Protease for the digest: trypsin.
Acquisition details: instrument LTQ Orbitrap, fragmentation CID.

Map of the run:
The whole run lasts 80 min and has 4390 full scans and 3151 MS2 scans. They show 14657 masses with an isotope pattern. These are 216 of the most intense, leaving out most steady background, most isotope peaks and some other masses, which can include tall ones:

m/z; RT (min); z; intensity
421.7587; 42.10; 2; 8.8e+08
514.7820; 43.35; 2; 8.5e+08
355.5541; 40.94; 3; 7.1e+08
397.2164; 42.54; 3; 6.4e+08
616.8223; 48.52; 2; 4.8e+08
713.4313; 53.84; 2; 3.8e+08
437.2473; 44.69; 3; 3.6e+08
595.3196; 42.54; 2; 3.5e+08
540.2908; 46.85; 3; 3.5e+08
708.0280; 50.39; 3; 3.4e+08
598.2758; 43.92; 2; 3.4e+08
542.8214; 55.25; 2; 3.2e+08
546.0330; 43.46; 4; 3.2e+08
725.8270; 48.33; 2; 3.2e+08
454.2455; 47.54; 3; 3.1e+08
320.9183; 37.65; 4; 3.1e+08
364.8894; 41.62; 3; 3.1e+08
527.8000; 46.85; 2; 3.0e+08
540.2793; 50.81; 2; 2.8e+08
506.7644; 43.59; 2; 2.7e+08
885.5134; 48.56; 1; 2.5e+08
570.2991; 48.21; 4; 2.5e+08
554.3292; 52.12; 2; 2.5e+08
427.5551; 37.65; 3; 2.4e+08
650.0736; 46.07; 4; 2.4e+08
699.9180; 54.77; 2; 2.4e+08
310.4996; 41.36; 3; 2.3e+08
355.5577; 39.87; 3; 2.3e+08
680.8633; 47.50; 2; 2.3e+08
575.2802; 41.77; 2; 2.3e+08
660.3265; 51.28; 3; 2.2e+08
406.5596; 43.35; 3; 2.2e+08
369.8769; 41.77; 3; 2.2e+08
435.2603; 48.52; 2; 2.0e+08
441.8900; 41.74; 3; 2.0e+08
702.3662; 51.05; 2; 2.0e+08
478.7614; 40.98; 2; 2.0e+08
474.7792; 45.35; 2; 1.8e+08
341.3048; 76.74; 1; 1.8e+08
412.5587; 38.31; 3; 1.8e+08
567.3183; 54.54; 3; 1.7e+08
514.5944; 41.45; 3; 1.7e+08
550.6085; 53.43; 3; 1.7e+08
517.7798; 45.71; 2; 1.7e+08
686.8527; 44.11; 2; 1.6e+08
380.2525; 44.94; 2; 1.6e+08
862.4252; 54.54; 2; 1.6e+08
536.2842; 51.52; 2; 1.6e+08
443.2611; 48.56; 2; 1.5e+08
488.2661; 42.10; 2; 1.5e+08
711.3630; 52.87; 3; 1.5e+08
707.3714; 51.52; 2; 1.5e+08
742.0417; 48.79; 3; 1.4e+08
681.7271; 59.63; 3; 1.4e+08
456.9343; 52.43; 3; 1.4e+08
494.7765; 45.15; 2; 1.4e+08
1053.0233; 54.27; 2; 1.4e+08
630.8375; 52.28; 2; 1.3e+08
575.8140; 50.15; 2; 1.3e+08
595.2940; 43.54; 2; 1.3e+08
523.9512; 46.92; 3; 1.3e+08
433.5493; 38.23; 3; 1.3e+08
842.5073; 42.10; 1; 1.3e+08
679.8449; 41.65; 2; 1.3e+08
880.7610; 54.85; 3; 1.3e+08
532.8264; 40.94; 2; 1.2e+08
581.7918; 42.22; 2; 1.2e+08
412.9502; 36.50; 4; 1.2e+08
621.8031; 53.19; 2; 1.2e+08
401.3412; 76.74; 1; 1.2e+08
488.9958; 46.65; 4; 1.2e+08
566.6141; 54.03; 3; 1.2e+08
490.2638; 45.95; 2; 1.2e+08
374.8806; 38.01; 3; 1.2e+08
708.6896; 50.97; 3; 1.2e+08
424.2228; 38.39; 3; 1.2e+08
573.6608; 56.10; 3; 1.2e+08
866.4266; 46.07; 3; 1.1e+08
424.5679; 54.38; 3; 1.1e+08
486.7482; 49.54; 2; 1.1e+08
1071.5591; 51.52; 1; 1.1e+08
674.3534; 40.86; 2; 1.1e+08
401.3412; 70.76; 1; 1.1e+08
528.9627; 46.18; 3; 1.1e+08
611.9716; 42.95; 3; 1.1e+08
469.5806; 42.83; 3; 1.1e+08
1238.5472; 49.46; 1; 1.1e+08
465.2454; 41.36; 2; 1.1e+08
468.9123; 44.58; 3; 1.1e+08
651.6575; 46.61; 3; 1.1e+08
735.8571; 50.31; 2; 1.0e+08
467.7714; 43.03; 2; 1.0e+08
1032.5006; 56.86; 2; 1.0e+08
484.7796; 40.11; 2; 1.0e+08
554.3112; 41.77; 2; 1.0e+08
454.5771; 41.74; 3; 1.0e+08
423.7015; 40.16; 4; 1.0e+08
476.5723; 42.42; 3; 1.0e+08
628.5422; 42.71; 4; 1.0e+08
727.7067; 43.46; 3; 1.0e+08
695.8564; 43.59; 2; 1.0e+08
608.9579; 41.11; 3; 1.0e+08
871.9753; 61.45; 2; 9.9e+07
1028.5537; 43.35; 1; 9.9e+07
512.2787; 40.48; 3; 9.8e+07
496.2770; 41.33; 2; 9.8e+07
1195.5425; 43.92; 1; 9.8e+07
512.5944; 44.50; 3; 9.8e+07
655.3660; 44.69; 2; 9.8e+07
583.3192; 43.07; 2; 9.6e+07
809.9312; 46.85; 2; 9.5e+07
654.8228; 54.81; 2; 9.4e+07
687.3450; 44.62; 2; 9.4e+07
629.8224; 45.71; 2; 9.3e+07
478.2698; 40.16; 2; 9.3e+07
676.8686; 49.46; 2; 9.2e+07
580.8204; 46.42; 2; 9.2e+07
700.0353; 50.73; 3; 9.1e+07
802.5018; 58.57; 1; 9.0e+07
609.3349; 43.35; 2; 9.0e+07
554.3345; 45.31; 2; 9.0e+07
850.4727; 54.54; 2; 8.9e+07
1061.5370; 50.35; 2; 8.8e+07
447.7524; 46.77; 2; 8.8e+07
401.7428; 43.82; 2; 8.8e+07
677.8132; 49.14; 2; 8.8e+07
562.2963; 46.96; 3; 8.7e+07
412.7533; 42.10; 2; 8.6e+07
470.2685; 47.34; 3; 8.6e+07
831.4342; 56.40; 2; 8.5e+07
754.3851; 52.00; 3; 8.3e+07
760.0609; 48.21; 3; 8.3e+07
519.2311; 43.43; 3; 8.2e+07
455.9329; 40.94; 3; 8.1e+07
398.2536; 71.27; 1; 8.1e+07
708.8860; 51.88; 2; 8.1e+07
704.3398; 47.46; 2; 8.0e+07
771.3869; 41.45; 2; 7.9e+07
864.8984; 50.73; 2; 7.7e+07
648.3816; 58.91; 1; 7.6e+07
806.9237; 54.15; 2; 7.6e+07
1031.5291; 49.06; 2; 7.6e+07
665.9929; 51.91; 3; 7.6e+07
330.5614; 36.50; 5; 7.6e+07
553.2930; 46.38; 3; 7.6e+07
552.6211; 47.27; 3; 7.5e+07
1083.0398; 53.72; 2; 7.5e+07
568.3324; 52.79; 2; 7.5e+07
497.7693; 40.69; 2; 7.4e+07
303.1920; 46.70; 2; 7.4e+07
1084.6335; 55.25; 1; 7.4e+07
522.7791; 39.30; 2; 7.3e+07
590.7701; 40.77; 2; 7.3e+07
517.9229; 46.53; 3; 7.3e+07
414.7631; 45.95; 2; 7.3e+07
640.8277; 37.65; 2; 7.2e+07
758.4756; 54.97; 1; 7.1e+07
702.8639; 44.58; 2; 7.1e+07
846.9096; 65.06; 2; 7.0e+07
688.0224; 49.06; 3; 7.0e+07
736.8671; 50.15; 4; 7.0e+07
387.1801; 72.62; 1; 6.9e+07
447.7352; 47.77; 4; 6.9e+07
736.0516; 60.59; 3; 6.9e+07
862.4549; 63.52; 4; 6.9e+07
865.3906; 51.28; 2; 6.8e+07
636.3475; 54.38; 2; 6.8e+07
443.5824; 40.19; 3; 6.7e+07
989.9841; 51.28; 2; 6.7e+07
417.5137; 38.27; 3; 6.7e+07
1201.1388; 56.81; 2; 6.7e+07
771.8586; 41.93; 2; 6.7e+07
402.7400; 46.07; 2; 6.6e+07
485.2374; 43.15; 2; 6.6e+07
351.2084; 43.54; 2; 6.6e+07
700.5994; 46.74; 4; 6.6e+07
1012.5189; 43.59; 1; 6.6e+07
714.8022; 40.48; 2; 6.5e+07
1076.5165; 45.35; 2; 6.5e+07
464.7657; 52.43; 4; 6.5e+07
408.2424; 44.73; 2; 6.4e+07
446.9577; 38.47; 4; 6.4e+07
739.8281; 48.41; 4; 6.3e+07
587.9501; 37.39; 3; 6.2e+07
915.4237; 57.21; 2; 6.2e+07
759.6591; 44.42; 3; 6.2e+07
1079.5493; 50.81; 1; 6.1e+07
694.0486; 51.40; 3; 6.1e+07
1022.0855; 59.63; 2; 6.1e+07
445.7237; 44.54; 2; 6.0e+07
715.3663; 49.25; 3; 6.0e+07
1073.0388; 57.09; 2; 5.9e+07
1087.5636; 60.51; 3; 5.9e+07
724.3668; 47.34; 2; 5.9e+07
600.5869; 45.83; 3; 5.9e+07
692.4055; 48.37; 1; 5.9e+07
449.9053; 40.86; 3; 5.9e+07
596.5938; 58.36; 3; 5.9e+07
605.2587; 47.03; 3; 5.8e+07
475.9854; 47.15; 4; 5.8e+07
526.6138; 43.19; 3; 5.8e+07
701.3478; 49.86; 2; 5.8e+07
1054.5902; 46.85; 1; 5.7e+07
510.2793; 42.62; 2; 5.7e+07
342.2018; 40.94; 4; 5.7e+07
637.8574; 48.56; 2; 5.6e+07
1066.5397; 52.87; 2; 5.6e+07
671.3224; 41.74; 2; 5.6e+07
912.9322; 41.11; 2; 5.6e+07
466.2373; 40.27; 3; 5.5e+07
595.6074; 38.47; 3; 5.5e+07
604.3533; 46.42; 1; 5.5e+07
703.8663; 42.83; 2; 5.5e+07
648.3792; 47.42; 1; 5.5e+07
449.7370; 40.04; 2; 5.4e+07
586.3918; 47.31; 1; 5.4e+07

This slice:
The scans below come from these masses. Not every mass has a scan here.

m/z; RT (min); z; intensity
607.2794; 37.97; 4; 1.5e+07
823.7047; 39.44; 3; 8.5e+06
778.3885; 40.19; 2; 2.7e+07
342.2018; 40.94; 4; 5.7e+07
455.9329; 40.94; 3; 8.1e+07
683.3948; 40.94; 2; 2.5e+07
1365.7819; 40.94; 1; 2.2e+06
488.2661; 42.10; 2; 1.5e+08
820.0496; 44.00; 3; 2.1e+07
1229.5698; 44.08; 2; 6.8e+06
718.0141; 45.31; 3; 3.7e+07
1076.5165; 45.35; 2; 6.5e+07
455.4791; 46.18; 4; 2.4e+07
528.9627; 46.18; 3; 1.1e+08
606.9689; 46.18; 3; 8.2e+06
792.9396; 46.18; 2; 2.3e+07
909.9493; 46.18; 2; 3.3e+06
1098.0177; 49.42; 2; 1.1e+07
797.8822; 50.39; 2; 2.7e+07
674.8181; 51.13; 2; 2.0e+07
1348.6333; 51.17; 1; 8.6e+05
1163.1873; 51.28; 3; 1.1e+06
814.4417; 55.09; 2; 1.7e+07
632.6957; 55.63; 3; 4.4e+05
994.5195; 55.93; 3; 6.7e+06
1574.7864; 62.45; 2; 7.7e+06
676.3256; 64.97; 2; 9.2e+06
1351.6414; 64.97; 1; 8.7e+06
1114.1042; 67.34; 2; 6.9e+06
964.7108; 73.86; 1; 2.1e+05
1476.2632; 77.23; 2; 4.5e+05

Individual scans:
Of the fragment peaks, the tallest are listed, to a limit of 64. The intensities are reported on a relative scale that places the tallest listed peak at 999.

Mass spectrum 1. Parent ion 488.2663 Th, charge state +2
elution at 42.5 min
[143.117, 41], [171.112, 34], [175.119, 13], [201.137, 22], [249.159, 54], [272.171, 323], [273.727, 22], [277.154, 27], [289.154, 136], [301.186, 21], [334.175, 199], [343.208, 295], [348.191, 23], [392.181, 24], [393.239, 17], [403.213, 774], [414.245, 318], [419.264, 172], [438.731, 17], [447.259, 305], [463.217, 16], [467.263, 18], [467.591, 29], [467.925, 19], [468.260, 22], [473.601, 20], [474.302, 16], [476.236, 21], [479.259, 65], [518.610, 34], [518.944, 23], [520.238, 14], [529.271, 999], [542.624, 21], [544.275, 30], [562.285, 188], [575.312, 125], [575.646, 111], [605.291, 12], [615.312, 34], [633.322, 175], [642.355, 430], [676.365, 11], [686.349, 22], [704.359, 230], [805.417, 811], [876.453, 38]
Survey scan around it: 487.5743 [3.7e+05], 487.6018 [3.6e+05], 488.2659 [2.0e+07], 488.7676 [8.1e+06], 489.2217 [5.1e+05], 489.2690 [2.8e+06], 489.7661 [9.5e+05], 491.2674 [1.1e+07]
Labelled peaks: y1 = 175.119, y2 = 272.171, y3 = 343.208, b4 = 463.217, p-H2O++ = 479.259, b5 = 520.238, b6-H2O = 615.312, b6 = 633.322, a7 = 676.365, b7-H2O = 686.349, b7 = 704.359
Interpretation: ISDFGLAPR, 75%

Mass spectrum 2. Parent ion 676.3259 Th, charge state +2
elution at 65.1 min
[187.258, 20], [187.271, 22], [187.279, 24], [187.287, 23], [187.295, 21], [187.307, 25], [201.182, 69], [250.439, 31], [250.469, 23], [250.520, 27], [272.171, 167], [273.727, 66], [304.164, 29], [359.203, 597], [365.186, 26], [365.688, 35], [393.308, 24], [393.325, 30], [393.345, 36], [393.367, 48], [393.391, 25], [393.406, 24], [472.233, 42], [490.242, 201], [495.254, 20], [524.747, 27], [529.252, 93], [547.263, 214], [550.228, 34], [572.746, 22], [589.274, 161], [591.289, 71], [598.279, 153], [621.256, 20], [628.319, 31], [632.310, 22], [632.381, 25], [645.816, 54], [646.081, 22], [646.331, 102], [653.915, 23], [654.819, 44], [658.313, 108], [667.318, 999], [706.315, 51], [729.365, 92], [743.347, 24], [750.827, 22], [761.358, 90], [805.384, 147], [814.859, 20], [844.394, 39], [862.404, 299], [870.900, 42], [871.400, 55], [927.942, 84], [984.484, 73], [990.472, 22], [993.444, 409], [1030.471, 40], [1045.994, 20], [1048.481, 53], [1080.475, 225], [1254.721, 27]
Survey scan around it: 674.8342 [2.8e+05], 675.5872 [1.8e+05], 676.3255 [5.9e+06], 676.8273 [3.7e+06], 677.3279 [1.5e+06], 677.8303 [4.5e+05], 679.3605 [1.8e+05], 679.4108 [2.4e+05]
Labelled peaks: y2 = 272.171, b2 = 304.164, y3 = 359.203, b3-H2O = 472.233, b3 = 490.242, y9++ = 524.747, y5-H2O = 529.252, y5 = 547.263, internal FWTD = 550.228, y10-H2O++ = 589.274, b4 = 591.289, y10++ = 598.279, y6-H2O = 628.319, y6 = 646.331, p-H2O++ = 667.318, b5 = 706.315, y7-H2O = 743.347, y7 = 761.358, b6 = 805.384, b7-H2O = 844.394, b7 = 862.404, b8 = 993.444, y9-H2O = 1030.471, y9 = 1048.481, b9 = 1080.475
Interpretation: [Carbamyl]-LFWTDVGMSPR, 90%

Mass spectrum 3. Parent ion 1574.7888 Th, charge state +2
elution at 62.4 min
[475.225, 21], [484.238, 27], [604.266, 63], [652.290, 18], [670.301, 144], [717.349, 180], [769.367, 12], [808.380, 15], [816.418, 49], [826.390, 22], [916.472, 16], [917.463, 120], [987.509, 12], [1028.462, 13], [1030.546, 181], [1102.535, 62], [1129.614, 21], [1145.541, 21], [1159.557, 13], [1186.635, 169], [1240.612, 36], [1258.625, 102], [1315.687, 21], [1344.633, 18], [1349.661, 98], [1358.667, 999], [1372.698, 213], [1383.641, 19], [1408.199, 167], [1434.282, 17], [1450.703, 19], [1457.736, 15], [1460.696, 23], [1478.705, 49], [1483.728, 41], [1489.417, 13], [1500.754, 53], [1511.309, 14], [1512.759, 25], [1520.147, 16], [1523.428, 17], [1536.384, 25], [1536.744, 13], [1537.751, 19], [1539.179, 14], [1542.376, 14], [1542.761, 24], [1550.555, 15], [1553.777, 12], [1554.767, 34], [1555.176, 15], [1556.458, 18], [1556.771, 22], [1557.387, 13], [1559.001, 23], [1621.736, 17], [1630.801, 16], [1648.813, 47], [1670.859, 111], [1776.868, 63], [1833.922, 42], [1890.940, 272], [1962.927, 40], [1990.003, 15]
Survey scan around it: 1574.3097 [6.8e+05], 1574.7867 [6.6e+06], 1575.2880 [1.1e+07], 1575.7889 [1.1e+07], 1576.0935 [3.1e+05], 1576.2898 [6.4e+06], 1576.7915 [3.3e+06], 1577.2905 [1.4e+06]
Labelled peaks: b10 = 1145.541, b11-H2O = 1240.612, b11 = 1258.625, b26-NH3++ = 1450.703, y13-NH3 = 1460.696, b27-H2O++ = 1478.705, y17 = 1890.940
Interpretation: [Carbamyl]-DTM[Oxidation]NINGLARLSLVNDGGVIEQTFLWGR, 30%; or RQTQIVEEEIMYQEIDILKNYSMFK, 20%
More than one sequence is compatible with the scan.

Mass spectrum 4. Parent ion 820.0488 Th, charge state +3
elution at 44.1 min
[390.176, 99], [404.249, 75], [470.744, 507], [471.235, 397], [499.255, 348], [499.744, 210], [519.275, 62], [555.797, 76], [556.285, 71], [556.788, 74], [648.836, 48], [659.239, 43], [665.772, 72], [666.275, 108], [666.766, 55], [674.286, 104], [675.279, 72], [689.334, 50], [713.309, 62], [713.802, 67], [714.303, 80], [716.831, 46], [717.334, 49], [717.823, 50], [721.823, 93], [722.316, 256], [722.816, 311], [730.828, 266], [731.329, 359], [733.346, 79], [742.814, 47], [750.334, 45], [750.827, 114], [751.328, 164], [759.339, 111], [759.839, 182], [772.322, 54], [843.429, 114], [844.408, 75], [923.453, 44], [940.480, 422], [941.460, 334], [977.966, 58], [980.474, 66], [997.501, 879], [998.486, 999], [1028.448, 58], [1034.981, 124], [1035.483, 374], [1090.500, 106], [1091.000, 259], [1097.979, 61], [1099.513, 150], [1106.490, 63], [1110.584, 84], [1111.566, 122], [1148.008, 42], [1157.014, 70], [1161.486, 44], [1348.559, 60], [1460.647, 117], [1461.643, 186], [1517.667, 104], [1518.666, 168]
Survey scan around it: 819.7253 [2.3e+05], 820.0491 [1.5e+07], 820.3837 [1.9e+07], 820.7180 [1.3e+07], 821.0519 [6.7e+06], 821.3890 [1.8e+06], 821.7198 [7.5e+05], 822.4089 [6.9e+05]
Labelled peaks: b3 = 390.176, y4 = 404.249, y9++ = 471.235, y10++ = 499.744, y5 = 519.275, y11++ = 556.285, y11++ isotope = 556.788, b11-NH3++ = 665.772, b11-NH3++ isotope = 666.275, b11++ = 674.286, b6 = 689.334, b12-H2O++ = 721.823, b12-NH3++ = 722.316, b12-NH3++ isotope = 722.816, b12++ = 730.828, b12++ isotope = 731.329, b13-H2O++ = 750.334, b13-NH3++ = 750.827, b13-NH3++ isotope = 751.328, b13++ = 759.339, b13++ isotope = 759.839, y8 = 844.408, y9-H2O = 923.453, y9 = 941.460, y18++ = 977.966, y10-H2O = 980.474, y10 = 998.486, b9-H2O = 1028.448, y19++ = 1034.981, y20-NH3++ = 1090.500, y20-NH3++ isotope = 1091.000, y11 = 1111.566, b21-NH3++ = 1148.008, b10 = 1161.486, b12 = 1460.647, b12 isotope = 1461.643, b13 = 1517.667, b13 isotope = 1518.666
Interpretation: NFQNGKDQNDWIGPPNNN[Deamidated]GVTK, 85%

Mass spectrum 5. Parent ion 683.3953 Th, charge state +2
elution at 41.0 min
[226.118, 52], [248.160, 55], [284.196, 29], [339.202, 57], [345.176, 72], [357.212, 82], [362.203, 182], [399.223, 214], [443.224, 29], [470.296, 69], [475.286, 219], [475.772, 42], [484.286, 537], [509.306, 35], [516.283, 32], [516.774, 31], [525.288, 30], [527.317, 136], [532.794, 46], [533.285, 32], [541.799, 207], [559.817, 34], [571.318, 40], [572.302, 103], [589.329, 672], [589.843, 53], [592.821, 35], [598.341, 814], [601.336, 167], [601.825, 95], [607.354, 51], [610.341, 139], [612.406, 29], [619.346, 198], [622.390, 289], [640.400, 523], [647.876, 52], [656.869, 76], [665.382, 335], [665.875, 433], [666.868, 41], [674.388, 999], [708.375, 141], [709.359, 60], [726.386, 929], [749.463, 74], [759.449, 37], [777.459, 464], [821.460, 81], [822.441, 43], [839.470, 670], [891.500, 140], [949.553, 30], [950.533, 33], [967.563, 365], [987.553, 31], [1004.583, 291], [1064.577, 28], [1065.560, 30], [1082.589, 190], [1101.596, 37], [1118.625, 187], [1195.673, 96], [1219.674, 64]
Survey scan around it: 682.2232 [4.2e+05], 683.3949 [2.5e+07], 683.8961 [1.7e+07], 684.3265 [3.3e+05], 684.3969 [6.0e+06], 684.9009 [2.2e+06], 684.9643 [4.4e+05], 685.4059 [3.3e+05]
Labelled peaks: y2 = 248.160, b3 = 284.196, y3-NH3 = 345.176, internal LDK = 357.212, y3 = 362.203, b4 = 399.223, internal NLNT = 443.224, internal LDKL = 470.296, y4 = 475.286, y8-NH3++ = 475.772, y8++ = 484.286, b5-H2O = 509.306, b5 = 527.317, y9-H2O++ = 532.794, y9-NH3++ = 533.285, y9++ = 541.799, b10++ = 559.817, y5-H2O = 571.318, y5-NH3 = 572.302, y5 = 589.329, y10++ = 598.341, b11-H2O++ = 601.336, b11-NH3++ = 601.825, b11++ = 610.341, a6 = 612.406, b6-H2O = 622.390, b6 = 640.400, y11++ = 647.876, p-H2O++ = 674.388, y6-H2O = 708.375, y6-NH3 = 709.359, y6 = 726.386, a7 = 749.463, b7-H2O = 759.449, b7 = 777.459, y7-H2O = 821.460, y7-NH3 = 822.441, y7 = 839.470, b8 = 891.500, y8-H2O = 949.553, y8-NH3 = 950.533, y8 = 967.563, b9-NH3 = 987.553, b9 = 1004.583, y9-H2O = 1064.577, y9-NH3 = 1065.560, y9 = 1082.589, b10-NH3 = 1101.596, b10 = 1118.625, y10 = 1195.673, b11 = 1219.674
Interpretation: AVLDKLHNLNTK, 99%

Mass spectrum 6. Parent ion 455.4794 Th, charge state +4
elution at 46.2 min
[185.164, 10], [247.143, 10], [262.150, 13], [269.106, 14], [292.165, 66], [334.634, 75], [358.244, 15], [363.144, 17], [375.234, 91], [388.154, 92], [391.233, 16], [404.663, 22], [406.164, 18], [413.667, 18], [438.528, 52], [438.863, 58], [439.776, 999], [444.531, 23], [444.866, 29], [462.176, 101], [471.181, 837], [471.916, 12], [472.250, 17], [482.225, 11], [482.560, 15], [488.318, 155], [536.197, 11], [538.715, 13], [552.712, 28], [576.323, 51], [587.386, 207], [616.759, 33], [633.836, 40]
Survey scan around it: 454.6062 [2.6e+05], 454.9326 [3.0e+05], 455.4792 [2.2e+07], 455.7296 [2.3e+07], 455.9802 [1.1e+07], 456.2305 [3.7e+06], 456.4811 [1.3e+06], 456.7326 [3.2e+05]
Labelled peaks: y2 = 262.150, b2 = 269.106, internal YK = 292.165, b5++ = 334.634, y6++ = 358.244, b6++ = 363.144, y3 = 375.234, b3-H2O = 388.154, internal YKV = 391.233, b7-H2O++ = 404.663, b3 = 406.164, b7++ = 413.667, y7++ = 439.776, b11+++ = 444.531, b11+++ isotope = 444.866, b8-H2O++ = 462.176, b8++ = 471.181, y12+++ = 471.916, y12+++ isotope = 472.250, b12+++ = 482.225, b12+++ isotope = 482.560, y4 = 488.318, b9++ = 552.712, y10++ = 576.323, y5 = 587.386, b10++ = 616.759, y11++ = 633.836
Interpretation: HMHFDGTDYKVLLSR, 99%

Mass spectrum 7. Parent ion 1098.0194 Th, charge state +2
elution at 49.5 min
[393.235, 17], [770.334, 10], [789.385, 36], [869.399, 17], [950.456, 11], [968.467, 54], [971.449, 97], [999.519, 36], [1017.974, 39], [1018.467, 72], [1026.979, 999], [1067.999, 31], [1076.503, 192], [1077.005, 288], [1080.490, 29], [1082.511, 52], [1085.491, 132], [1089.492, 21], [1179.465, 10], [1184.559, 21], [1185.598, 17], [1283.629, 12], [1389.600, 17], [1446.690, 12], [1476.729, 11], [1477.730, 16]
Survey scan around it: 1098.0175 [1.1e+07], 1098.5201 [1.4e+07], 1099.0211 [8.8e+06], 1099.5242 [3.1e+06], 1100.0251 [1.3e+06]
Labelled peaks: y8 = 971.449, y18-H2O++ = 1017.974, y18-NH3++ = 1018.467, y18++ = 1026.979, y9 = 1085.491, y10 = 1184.559, y11 = 1283.629, y12 = 1446.690
Interpretation: [Carbamyl]-VPSGTTYYVVNPDNNENLR, 40%

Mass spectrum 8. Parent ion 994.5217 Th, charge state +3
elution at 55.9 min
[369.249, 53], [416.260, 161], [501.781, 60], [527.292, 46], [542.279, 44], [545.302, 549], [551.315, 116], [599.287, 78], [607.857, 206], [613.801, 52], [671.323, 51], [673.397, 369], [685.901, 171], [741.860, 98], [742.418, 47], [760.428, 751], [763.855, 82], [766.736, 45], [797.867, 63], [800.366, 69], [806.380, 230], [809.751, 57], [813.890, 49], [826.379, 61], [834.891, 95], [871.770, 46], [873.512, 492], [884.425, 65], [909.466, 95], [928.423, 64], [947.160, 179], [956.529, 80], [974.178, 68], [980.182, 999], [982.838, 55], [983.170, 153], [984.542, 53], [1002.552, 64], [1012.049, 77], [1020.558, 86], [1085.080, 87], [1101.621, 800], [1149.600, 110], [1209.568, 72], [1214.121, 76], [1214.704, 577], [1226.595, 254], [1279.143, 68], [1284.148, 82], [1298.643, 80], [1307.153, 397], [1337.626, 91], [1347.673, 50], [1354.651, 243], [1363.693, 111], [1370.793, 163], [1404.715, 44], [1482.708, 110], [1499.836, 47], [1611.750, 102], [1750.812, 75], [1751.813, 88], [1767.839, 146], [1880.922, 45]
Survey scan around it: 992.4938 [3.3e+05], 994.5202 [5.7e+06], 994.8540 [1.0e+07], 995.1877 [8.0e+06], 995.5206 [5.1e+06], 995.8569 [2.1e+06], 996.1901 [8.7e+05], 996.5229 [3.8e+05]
Labelled peaks: b3 = 369.249, y3 = 416.260, y8++ = 501.781, y4-H2O = 527.292, y4 = 545.302, y9++ = 551.315, y10++ = 607.857, b10++ = 613.801, y5 = 673.397, y12++ = 685.901, b12++ = 741.860, y6-H2O = 742.418, y6 = 760.428, b13-NH3++ = 797.867, b13++ = 806.380, b14-NH3++ = 826.379, b14++ = 834.891, y22+++ = 871.770, y7 = 873.512, b15++ = 884.425, y23+++ = 909.466, y24+++ = 947.160, y16++ = 956.529, y8-H2O = 984.542, y8 = 1002.552, y17-NH3++ = 1012.049, y17++ = 1020.558, y18++ = 1085.080, y9 = 1101.621, y19++ = 1149.600, b10-NH3 = 1209.568, y20++ = 1214.121, y10 = 1214.704, b10 = 1226.595, y22-NH3++ = 1298.643, y22++ = 1307.153, b11-NH3 = 1337.626, b23++ = 1347.673, b11 = 1354.651, y23++ = 1363.693, y12 = 1370.793, b12 = 1482.708, y13 = 1499.836, b13 = 1611.750, b15-NH3 = 1750.812, b15-NH3 isotope = 1751.813, b15 = 1767.839, b16 = 1880.922
Interpretation: [Carbamyl]-VLLGEEEEQRQQEGVIVELSKEQIR, 80%

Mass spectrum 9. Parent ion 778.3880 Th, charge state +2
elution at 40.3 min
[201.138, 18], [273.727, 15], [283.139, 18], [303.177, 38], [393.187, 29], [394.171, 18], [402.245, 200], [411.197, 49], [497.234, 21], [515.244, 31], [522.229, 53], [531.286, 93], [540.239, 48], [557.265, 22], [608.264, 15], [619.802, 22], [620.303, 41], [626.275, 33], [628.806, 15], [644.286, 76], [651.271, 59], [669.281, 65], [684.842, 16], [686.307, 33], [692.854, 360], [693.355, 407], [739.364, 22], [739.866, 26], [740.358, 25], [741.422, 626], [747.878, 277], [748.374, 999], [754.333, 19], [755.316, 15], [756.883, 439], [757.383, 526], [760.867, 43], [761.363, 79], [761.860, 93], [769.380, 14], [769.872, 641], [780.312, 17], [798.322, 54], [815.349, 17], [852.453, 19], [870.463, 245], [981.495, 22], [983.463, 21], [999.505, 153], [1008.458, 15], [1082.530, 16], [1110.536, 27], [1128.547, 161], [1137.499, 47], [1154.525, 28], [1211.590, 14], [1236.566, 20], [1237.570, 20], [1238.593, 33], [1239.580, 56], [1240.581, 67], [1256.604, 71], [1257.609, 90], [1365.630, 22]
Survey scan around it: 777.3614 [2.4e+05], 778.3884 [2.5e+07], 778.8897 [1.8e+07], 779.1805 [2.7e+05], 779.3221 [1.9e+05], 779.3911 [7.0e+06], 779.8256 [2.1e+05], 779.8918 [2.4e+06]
Labelled peaks: b2-NH3 = 283.139, y2 = 303.177, y3 = 402.245, b3-NH3 = 411.197, internal KQEE = 515.244, y4 = 531.286, b4-NH3 = 540.239, b4 = 557.265, y10-H2O++ = 619.802, y10++ = 628.806, b5-NH3 = 669.281, b5 = 686.307, y11++ = 692.854, y11++ isotope = 693.355, y6 = 741.422, p-H2O++ = 769.380, p-NH3++ = 769.872, b6-NH3 = 798.322, b6 = 815.349, y7-H2O = 852.453, y7 = 870.463, y8-H2O = 981.495, y8 = 999.505, b8-NH3 = 1008.458, y9-H2O = 1110.536, y9 = 1128.547, b9-NH3 = 1137.499, b9 = 1154.525, b10-NH3 = 1236.566, b10-NH3 isotope = 1237.570, y10-H2O = 1238.593, y10-NH3 = 1239.580, y10-NH3 isotope = 1240.581, y10 = 1256.604, y10 isotope = 1257.609
Interpretation: [Carbamyl]-QKQEEEPLEVQR, 35%

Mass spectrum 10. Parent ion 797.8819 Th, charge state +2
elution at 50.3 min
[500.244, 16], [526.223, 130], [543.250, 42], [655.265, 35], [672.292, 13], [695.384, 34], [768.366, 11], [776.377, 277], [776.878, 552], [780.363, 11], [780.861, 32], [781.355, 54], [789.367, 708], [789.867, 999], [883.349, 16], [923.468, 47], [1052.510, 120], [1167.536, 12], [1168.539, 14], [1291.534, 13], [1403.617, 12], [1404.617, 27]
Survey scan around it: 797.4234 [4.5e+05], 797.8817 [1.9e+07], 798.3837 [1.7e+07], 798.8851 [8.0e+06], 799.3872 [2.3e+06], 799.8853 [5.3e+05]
Labelled peaks: b4-NH3 = 526.223, b4 = 543.250, b5-NH3 = 655.265, b5 = 672.292, y5 = 695.384, p-NH3++ = 789.367, p-NH3++ isotope = 789.867, b7-NH3 = 883.349, y7 = 923.468, y8 = 1052.510, y9 = 1167.536, y9 isotope = 1168.539, b11-NH3 = 1403.617
Interpretation: [Carbamyl]-VREDENNPFYLR, 40%

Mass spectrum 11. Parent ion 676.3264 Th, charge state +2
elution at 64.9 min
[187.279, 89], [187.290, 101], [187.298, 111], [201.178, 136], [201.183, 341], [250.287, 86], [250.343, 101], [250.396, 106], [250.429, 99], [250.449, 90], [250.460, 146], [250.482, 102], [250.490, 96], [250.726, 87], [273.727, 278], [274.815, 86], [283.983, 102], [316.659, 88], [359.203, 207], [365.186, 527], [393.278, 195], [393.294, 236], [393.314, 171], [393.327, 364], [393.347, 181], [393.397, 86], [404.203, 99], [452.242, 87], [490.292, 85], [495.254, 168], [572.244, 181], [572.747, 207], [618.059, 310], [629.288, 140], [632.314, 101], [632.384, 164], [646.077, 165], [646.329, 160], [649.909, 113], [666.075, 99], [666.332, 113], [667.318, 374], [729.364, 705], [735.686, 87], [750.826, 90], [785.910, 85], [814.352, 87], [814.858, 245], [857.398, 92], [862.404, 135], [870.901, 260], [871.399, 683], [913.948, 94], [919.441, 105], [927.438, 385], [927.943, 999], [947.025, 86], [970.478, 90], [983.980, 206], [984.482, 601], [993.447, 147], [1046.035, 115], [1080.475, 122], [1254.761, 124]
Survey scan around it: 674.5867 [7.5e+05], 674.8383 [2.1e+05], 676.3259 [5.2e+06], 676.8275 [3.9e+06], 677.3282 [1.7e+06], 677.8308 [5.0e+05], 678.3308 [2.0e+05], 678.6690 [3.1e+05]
Same neutral mass and time as scan 2, whose b7, b8, b9, y3 and y6 recur. So it is probably the same peptide, although on its own this scan gives no match.
Labelled peaks: -
Interpretation: unassigned

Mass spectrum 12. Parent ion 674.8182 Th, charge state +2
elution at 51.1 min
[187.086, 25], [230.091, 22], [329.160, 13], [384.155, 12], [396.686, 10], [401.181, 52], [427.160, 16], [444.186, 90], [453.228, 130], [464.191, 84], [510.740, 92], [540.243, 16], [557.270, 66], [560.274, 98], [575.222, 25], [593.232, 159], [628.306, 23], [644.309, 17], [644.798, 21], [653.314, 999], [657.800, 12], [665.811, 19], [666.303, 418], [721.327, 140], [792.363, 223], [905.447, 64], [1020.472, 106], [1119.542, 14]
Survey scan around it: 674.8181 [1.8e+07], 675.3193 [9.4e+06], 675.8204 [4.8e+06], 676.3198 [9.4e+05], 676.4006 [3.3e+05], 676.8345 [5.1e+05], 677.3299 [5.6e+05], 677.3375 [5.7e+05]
Labelled peaks: b1 = 230.091, b2 = 329.160, y6++ = 396.686, b3 = 444.186, y7++ = 453.228, y3 = 464.191, y8++ = 510.740, b4 = 557.270, y9++ = 560.274, y4-H2O = 575.222, y4 = 593.232, b5 = 628.306, p-H2O++ = 665.811, p-NH3++ = 666.303, y5 = 721.327, y6 = 792.363, y7 = 905.447, y8 = 1020.472, y9 = 1119.542
Interpretation: [Carbamyl]-WVDIAKEC[Carbamidomethyl]ER, 85%

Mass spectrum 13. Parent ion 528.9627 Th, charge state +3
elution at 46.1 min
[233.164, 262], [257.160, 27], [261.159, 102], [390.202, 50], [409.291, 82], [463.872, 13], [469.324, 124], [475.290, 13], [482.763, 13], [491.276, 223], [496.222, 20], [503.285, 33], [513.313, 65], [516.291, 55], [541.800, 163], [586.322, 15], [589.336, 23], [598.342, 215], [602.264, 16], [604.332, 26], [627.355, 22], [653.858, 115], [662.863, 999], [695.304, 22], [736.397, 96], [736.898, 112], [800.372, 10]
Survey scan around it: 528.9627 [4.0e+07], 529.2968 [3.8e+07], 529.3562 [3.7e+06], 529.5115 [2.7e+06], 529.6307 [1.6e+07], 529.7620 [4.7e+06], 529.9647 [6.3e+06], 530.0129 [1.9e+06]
Labelled peaks: a2 = 233.164, y4++ = 257.160, b2 = 261.159, b3 = 390.202, a4 = 475.290, y8-NH3++ = 482.763, y8++ = 491.276, b4 = 503.285, y4 = 513.313, y9++ = 541.800, b5-H2O = 586.322, y10-H2O++ = 589.336, y10++ = 598.342, b5 = 604.332, y5 = 627.355, y11-H2O++ = 653.858, y11++ = 662.863, y12++ = 736.397, y12++ isotope = 736.898
Interpretation: LFEITPEKNPQLR, 99%

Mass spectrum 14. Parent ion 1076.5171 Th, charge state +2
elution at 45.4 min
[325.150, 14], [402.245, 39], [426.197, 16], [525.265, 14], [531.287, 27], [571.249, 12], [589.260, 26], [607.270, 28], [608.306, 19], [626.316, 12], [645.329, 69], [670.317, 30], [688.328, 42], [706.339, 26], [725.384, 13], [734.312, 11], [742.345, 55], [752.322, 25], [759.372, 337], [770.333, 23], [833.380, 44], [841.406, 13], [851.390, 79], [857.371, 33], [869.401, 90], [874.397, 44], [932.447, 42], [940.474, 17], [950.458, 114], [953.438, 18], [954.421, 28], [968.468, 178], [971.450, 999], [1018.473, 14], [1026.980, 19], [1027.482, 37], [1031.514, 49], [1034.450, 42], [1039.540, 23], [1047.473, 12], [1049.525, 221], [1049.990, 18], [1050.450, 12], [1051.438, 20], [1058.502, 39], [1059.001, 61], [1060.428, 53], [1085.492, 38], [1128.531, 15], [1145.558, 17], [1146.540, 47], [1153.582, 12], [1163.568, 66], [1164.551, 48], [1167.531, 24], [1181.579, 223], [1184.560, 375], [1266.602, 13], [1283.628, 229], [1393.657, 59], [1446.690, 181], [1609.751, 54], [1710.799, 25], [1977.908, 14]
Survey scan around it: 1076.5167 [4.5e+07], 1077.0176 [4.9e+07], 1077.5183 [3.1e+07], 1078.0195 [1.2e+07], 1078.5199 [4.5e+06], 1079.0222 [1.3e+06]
Labelled peaks: y3 = 402.245, internal YYV = 426.197, b6-H2O = 525.265, y4 = 531.287, internal PSGTTY = 607.270, y5 = 645.329, b7-H2O = 688.328, b7 = 706.339, y6-NH3 = 742.345, y6 = 759.372, a8 = 841.406, b8-H2O = 851.390, y7-NH3 = 857.371, b8 = 869.401, y7 = 874.397, a9 = 940.474, b9-H2O = 950.458, y8-H2O = 953.438, y8-NH3 = 954.421, b9 = 968.468, y8 = 971.450, y18-NH3++ = 1018.473, y18++ = 1026.980, y18++ isotope = 1027.482, b10-H2O = 1049.525, y9 = 1085.492, a11 = 1153.582, b11-H2O = 1163.568, b11-NH3 = 1164.551, y10-NH3 = 1167.531, b11 = 1181.579, y10 = 1184.560, y11-NH3 = 1266.602, y11 = 1283.628, b13 = 1393.657, y12 = 1446.690, y13 = 1609.751, y14 = 1710.799, b18 = 1977.908
Interpretation: VPSGTTYYVVNPDNNENLR, 99%

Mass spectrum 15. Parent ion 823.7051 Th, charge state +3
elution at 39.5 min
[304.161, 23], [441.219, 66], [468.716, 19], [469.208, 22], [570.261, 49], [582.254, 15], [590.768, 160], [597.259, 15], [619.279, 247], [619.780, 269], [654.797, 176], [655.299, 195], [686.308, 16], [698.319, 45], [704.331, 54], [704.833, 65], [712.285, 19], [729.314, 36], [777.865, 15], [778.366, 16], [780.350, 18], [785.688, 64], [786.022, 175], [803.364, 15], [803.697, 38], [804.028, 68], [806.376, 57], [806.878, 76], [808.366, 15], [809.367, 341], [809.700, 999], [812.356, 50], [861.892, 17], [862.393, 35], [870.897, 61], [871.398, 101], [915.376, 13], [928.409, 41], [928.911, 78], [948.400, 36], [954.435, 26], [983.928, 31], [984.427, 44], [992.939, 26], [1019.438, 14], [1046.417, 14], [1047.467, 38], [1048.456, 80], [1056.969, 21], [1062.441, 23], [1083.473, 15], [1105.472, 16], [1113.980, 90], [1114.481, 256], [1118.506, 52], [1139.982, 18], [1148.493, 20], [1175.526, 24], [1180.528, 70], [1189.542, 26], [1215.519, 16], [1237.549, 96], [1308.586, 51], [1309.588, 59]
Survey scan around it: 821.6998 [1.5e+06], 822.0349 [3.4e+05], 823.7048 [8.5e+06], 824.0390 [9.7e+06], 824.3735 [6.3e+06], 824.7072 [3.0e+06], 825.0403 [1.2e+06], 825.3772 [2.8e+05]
Labelled peaks: b5-NH3 = 597.259, b6-NH3 = 712.285, b6 = 729.314, y15-H2O++ = 861.892, y15-NH3++ = 862.393, y15++ = 870.897, y15++ isotope = 871.398, y16++ = 928.409, y16++ isotope = 928.911, y9 = 1118.506
Interpretation: LNRDDDSDVHSPRYSFSDDTK, 30%; or [Carbamyl]-YEFAVQSHGVDMDGPFGSVVER, 15%
More than one sequence is compatible with the scan.

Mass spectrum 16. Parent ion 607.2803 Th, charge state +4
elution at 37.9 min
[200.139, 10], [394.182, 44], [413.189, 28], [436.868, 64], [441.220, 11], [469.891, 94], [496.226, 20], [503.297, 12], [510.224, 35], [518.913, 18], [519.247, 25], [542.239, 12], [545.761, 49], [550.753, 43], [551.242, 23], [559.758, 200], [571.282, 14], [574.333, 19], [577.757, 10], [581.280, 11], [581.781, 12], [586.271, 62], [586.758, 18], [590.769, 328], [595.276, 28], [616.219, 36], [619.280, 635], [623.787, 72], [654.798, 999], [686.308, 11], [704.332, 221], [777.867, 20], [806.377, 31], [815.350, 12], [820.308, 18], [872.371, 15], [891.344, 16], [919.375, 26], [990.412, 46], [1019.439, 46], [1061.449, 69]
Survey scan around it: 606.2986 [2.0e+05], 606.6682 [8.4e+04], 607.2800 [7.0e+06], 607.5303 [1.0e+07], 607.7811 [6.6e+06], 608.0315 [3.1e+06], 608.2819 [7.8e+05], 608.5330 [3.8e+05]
Labelled peaks: -
Interpretation: not identified

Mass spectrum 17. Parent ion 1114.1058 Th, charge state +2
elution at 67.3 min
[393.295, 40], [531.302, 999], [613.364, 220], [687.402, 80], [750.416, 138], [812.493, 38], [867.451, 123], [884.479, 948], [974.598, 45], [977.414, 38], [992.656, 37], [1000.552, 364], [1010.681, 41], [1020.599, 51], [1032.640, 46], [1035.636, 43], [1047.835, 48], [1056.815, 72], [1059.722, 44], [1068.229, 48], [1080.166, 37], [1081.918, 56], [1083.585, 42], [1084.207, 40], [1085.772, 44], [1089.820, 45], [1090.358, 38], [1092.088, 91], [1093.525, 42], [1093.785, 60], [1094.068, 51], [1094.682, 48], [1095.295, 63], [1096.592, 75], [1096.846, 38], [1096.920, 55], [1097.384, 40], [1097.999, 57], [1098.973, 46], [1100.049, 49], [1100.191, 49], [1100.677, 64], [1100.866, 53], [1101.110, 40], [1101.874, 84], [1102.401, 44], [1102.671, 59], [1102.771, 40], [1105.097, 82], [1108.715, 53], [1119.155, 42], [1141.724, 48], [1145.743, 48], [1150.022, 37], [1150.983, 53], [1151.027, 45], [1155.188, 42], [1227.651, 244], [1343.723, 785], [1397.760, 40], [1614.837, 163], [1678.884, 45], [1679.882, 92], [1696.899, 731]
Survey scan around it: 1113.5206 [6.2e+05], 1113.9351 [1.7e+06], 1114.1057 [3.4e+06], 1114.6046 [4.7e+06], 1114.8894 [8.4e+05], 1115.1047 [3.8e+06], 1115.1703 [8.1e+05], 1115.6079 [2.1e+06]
Labelled peaks: y4 = 531.302, b5 = 613.364, b8-NH3 = 867.451, b8 = 884.479, y9 = 1000.552, p-H2O++ = 1105.097, b11 = 1227.651, y12 = 1343.723, b13 = 1397.760, y15 = 1614.837, b16-H2O = 1678.884, b16-NH3 = 1679.882, b16 = 1696.899
Interpretation: RLITEGVDTLEGLALDWIGR, 90%

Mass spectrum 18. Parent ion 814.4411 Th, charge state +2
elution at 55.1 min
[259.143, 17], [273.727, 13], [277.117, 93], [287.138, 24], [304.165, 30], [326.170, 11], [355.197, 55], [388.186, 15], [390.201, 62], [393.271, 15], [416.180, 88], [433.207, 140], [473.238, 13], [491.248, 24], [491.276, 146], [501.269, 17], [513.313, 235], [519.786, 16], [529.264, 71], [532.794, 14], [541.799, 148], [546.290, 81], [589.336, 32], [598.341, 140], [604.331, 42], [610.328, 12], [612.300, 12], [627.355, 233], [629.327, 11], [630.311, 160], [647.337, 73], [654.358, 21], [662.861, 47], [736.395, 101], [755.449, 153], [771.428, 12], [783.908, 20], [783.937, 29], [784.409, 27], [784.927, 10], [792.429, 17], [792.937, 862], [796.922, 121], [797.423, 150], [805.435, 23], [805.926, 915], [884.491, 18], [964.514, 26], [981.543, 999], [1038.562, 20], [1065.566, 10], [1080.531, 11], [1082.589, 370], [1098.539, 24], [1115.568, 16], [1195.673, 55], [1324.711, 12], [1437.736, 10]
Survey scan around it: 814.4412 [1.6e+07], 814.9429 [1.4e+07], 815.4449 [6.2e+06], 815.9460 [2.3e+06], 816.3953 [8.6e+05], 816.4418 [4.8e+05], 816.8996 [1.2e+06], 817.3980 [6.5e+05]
Relative to scan 13, the neutral mass is about 43.00 Da heavier. The peaks in common include scan 13's y4, y5, y8++, y9++, y10++, y11++ and y12++. Moved by the same mass: that scan's b2 to 304.165, b3 to 433.207, b4 to 546.290, b5 to 647.337.
Labelled peaks: internal FE = 277.117, b2 = 304.165, internal PEK = 355.197, internal FEI = 390.201, b3 = 433.207, internal FEIT = 491.248, y8++ = 491.276, b8++ = 501.269, y4 = 513.313, y9-H2O++ = 532.794, y9++ = 541.799, b4 = 546.290, y10-H2O++ = 589.336, y10++ = 598.341, y5-NH3 = 610.328, y5 = 627.355, b5-H2O = 629.327, b5 = 647.337, y11++ = 662.861, y12++ = 736.395, y6 = 755.449, p-H2O++ = 805.435, p-NH3++ = 805.926, y7 = 884.491, y8-NH3 = 964.514, y8 = 981.543, y9-NH3 = 1065.566, y9 = 1082.589, b9-NH3 = 1098.539, b9 = 1115.568, y10 = 1195.673, y11 = 1324.711
Interpretation: [Carbamyl]-LFEITPEKNPQLR, 65%

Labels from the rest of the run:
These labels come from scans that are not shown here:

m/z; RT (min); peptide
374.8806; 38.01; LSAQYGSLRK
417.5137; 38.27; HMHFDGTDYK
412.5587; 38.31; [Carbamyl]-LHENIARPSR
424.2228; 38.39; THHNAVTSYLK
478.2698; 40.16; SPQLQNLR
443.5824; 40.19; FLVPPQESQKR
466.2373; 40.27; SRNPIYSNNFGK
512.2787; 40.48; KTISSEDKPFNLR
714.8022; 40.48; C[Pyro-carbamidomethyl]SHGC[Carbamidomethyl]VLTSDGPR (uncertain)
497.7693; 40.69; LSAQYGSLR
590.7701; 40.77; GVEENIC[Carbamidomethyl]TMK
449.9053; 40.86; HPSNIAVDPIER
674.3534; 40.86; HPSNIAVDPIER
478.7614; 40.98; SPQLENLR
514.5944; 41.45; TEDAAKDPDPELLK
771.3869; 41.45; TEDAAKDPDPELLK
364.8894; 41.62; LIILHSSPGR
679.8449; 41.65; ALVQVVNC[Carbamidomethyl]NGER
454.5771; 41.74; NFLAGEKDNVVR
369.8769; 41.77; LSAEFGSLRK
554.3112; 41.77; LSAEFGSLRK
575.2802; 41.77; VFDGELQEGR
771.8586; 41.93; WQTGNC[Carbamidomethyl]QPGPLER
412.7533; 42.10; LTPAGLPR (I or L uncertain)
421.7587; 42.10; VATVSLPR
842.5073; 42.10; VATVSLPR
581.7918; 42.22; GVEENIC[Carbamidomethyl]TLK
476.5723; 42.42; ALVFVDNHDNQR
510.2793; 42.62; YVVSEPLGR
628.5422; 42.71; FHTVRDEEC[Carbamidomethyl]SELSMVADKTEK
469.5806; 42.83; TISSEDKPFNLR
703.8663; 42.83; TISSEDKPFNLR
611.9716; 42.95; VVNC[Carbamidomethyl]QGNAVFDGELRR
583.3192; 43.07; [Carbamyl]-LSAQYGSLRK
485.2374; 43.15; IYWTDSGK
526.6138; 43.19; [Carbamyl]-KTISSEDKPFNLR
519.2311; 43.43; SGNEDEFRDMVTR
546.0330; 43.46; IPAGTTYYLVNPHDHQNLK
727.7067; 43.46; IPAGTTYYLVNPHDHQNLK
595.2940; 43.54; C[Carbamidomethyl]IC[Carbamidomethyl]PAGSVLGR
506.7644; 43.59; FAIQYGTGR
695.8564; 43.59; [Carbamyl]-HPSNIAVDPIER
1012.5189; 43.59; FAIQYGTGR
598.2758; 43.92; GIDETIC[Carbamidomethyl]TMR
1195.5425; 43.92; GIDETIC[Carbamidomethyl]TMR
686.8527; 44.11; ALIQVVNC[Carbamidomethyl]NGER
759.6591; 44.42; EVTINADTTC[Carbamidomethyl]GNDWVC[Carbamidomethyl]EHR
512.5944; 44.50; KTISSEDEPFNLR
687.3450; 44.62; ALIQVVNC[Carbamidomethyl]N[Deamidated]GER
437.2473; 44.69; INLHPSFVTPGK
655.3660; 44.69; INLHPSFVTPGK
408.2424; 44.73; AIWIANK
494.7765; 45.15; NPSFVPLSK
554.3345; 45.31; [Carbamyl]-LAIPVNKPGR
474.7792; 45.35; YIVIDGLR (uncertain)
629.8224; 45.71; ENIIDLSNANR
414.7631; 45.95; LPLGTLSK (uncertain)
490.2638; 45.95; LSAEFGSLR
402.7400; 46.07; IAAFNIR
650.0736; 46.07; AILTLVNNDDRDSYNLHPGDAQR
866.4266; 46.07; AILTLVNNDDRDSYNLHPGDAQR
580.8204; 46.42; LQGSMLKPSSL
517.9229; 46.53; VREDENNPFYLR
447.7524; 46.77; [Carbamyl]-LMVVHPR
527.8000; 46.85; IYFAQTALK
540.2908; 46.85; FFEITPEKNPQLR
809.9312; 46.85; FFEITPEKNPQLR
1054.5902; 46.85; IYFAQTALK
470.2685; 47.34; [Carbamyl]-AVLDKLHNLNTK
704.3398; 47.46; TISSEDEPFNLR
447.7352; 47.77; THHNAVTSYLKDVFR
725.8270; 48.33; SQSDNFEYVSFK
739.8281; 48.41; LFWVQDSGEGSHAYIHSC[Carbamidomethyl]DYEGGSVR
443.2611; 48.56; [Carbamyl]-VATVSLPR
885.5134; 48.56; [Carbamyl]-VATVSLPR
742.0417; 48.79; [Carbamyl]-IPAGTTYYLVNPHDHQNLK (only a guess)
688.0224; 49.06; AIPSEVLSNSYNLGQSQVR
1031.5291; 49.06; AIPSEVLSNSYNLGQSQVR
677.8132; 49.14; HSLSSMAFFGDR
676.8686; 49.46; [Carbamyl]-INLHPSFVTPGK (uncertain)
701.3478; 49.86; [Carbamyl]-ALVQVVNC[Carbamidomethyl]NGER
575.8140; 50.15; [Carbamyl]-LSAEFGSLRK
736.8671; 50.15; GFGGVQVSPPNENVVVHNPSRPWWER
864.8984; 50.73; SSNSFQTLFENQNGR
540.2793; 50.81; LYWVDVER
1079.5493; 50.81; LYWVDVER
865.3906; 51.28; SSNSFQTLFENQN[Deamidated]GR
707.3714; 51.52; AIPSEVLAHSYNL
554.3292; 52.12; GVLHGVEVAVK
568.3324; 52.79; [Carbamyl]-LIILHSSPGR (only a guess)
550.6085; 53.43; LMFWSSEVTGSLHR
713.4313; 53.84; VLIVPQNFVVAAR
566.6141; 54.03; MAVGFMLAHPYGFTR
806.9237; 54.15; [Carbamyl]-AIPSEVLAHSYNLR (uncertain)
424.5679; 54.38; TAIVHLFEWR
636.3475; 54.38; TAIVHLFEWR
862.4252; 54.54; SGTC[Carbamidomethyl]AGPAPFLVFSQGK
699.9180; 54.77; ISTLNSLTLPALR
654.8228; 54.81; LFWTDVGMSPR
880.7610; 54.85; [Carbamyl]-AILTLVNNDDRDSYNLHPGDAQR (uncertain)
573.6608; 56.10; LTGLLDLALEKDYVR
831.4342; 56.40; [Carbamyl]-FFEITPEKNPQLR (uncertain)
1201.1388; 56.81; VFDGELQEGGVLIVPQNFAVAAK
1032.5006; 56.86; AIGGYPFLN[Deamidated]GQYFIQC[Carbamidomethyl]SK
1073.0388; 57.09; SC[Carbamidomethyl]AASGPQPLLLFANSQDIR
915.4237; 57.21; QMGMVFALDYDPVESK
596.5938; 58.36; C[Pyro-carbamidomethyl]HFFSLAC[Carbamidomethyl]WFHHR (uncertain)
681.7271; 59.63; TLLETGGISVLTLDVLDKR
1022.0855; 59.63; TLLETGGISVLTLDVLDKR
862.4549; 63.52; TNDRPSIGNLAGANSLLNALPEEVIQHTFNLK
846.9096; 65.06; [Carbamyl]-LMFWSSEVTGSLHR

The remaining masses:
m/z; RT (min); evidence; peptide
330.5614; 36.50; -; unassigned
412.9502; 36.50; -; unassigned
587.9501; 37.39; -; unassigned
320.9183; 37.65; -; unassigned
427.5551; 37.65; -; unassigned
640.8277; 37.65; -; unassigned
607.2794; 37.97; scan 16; unassigned
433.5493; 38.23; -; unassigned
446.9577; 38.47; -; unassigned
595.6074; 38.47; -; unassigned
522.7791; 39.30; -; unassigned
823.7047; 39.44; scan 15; LNRDDDSDVHSPRYSFSDDTK (only a guess)
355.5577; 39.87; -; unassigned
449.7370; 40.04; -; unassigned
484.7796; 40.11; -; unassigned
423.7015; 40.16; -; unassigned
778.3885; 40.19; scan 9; [Carbamyl]-QKQEEEPLEVQR (only a guess)
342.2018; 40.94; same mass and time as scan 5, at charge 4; AVLDKLHNLNTK
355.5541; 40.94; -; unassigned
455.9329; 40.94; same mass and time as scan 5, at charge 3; AVLDKLHNLNTK
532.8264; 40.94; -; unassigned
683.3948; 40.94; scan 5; AVLDKLHNLNTK
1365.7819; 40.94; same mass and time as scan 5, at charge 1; AVLDKLHNLNTK
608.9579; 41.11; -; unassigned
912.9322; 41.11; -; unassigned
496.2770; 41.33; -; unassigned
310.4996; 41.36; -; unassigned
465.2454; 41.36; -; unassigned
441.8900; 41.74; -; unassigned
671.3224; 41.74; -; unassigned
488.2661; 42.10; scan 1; ISDFGLAPR (uncertain)
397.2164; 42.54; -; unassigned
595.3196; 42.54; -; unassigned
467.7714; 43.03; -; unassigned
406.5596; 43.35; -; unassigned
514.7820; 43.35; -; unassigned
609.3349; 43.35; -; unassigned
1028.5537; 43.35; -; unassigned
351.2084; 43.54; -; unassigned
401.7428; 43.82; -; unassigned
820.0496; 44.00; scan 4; NFQNGKDQNDWIGPPNNN[Deamidated]GVTK
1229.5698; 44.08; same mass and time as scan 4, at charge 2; NFQNGKDQNDWIGPPNNN[Deamidated]GVTK
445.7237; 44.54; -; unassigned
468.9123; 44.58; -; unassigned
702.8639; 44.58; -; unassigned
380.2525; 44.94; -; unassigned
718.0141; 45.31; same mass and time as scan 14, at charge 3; VPSGTTYYVVNPDNNENLR
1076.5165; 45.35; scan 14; VPSGTTYYVVNPDNNENLR
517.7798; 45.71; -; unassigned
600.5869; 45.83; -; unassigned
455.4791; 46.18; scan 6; HMHFDGTDYKVLLSR
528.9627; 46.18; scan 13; LFEITPEKNPQLR
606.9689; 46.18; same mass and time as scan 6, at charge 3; HMHFDGTDYKVLLSR
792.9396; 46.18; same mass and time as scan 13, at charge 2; LFEITPEKNPQLR
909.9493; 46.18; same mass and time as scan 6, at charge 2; HMHFDGTDYKVLLSR
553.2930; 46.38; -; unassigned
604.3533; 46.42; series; likely a PEG-type polymer or detergent, in a series with steps of C2H4O
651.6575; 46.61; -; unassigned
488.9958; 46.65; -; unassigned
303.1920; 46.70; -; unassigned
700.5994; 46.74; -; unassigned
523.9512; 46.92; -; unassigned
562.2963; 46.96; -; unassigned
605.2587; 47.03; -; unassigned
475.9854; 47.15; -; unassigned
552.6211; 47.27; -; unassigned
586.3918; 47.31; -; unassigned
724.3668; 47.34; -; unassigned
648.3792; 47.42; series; likely a PEG-type polymer or detergent, in a series with steps of C2H4O
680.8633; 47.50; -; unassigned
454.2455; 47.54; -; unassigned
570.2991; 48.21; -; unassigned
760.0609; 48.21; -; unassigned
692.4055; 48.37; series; likely a PEG-type polymer or detergent, in a series with steps of C2H4O
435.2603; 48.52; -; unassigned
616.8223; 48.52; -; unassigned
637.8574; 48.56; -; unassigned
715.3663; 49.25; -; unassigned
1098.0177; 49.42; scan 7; [Carbamyl]-VPSGTTYYVVNPDNNENLR (only a guess)
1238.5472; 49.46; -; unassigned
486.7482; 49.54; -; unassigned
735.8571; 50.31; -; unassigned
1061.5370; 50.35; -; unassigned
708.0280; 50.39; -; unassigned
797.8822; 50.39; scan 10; [Carbamyl]-VREDENNPFYLR (only a guess)
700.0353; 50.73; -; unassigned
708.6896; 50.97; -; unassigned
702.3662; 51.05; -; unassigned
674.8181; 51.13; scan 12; [Carbamyl]-WVDIAKEC[Carbamidomethyl]ER
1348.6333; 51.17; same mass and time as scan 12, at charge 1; [Carbamyl]-WVDIAKEC[Carbamidomethyl]ER
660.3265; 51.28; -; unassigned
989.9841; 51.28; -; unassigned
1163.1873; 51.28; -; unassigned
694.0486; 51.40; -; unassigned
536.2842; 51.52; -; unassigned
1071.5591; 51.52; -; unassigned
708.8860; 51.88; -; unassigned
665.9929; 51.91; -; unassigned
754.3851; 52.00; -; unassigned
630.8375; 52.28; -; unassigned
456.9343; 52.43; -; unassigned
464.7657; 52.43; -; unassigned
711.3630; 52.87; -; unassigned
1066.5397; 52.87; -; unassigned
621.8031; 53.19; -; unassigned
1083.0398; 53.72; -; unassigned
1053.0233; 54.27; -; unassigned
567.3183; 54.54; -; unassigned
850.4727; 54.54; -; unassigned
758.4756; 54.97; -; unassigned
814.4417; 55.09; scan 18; [Carbamyl]-LFEITPEKNPQLR (uncertain)
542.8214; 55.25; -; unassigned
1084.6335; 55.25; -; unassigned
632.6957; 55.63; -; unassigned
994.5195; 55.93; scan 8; [Carbamyl]-VLLGEEEEQRQQEGVIVELSKEQIR (uncertain)
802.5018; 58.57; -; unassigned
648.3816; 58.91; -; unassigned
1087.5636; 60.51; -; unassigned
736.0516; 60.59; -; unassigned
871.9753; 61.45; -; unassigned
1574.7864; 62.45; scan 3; [Carbamyl]-DTM[Oxidation]NINGLARLSLVNDGGVIEQTFLWGR (only a guess)
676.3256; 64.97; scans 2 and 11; [Carbamyl]-LFWTDVGMSPR
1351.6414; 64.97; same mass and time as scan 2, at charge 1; [Carbamyl]-LFWTDVGMSPR
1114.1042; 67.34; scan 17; RLITEGVDTLEGLALDWIGR
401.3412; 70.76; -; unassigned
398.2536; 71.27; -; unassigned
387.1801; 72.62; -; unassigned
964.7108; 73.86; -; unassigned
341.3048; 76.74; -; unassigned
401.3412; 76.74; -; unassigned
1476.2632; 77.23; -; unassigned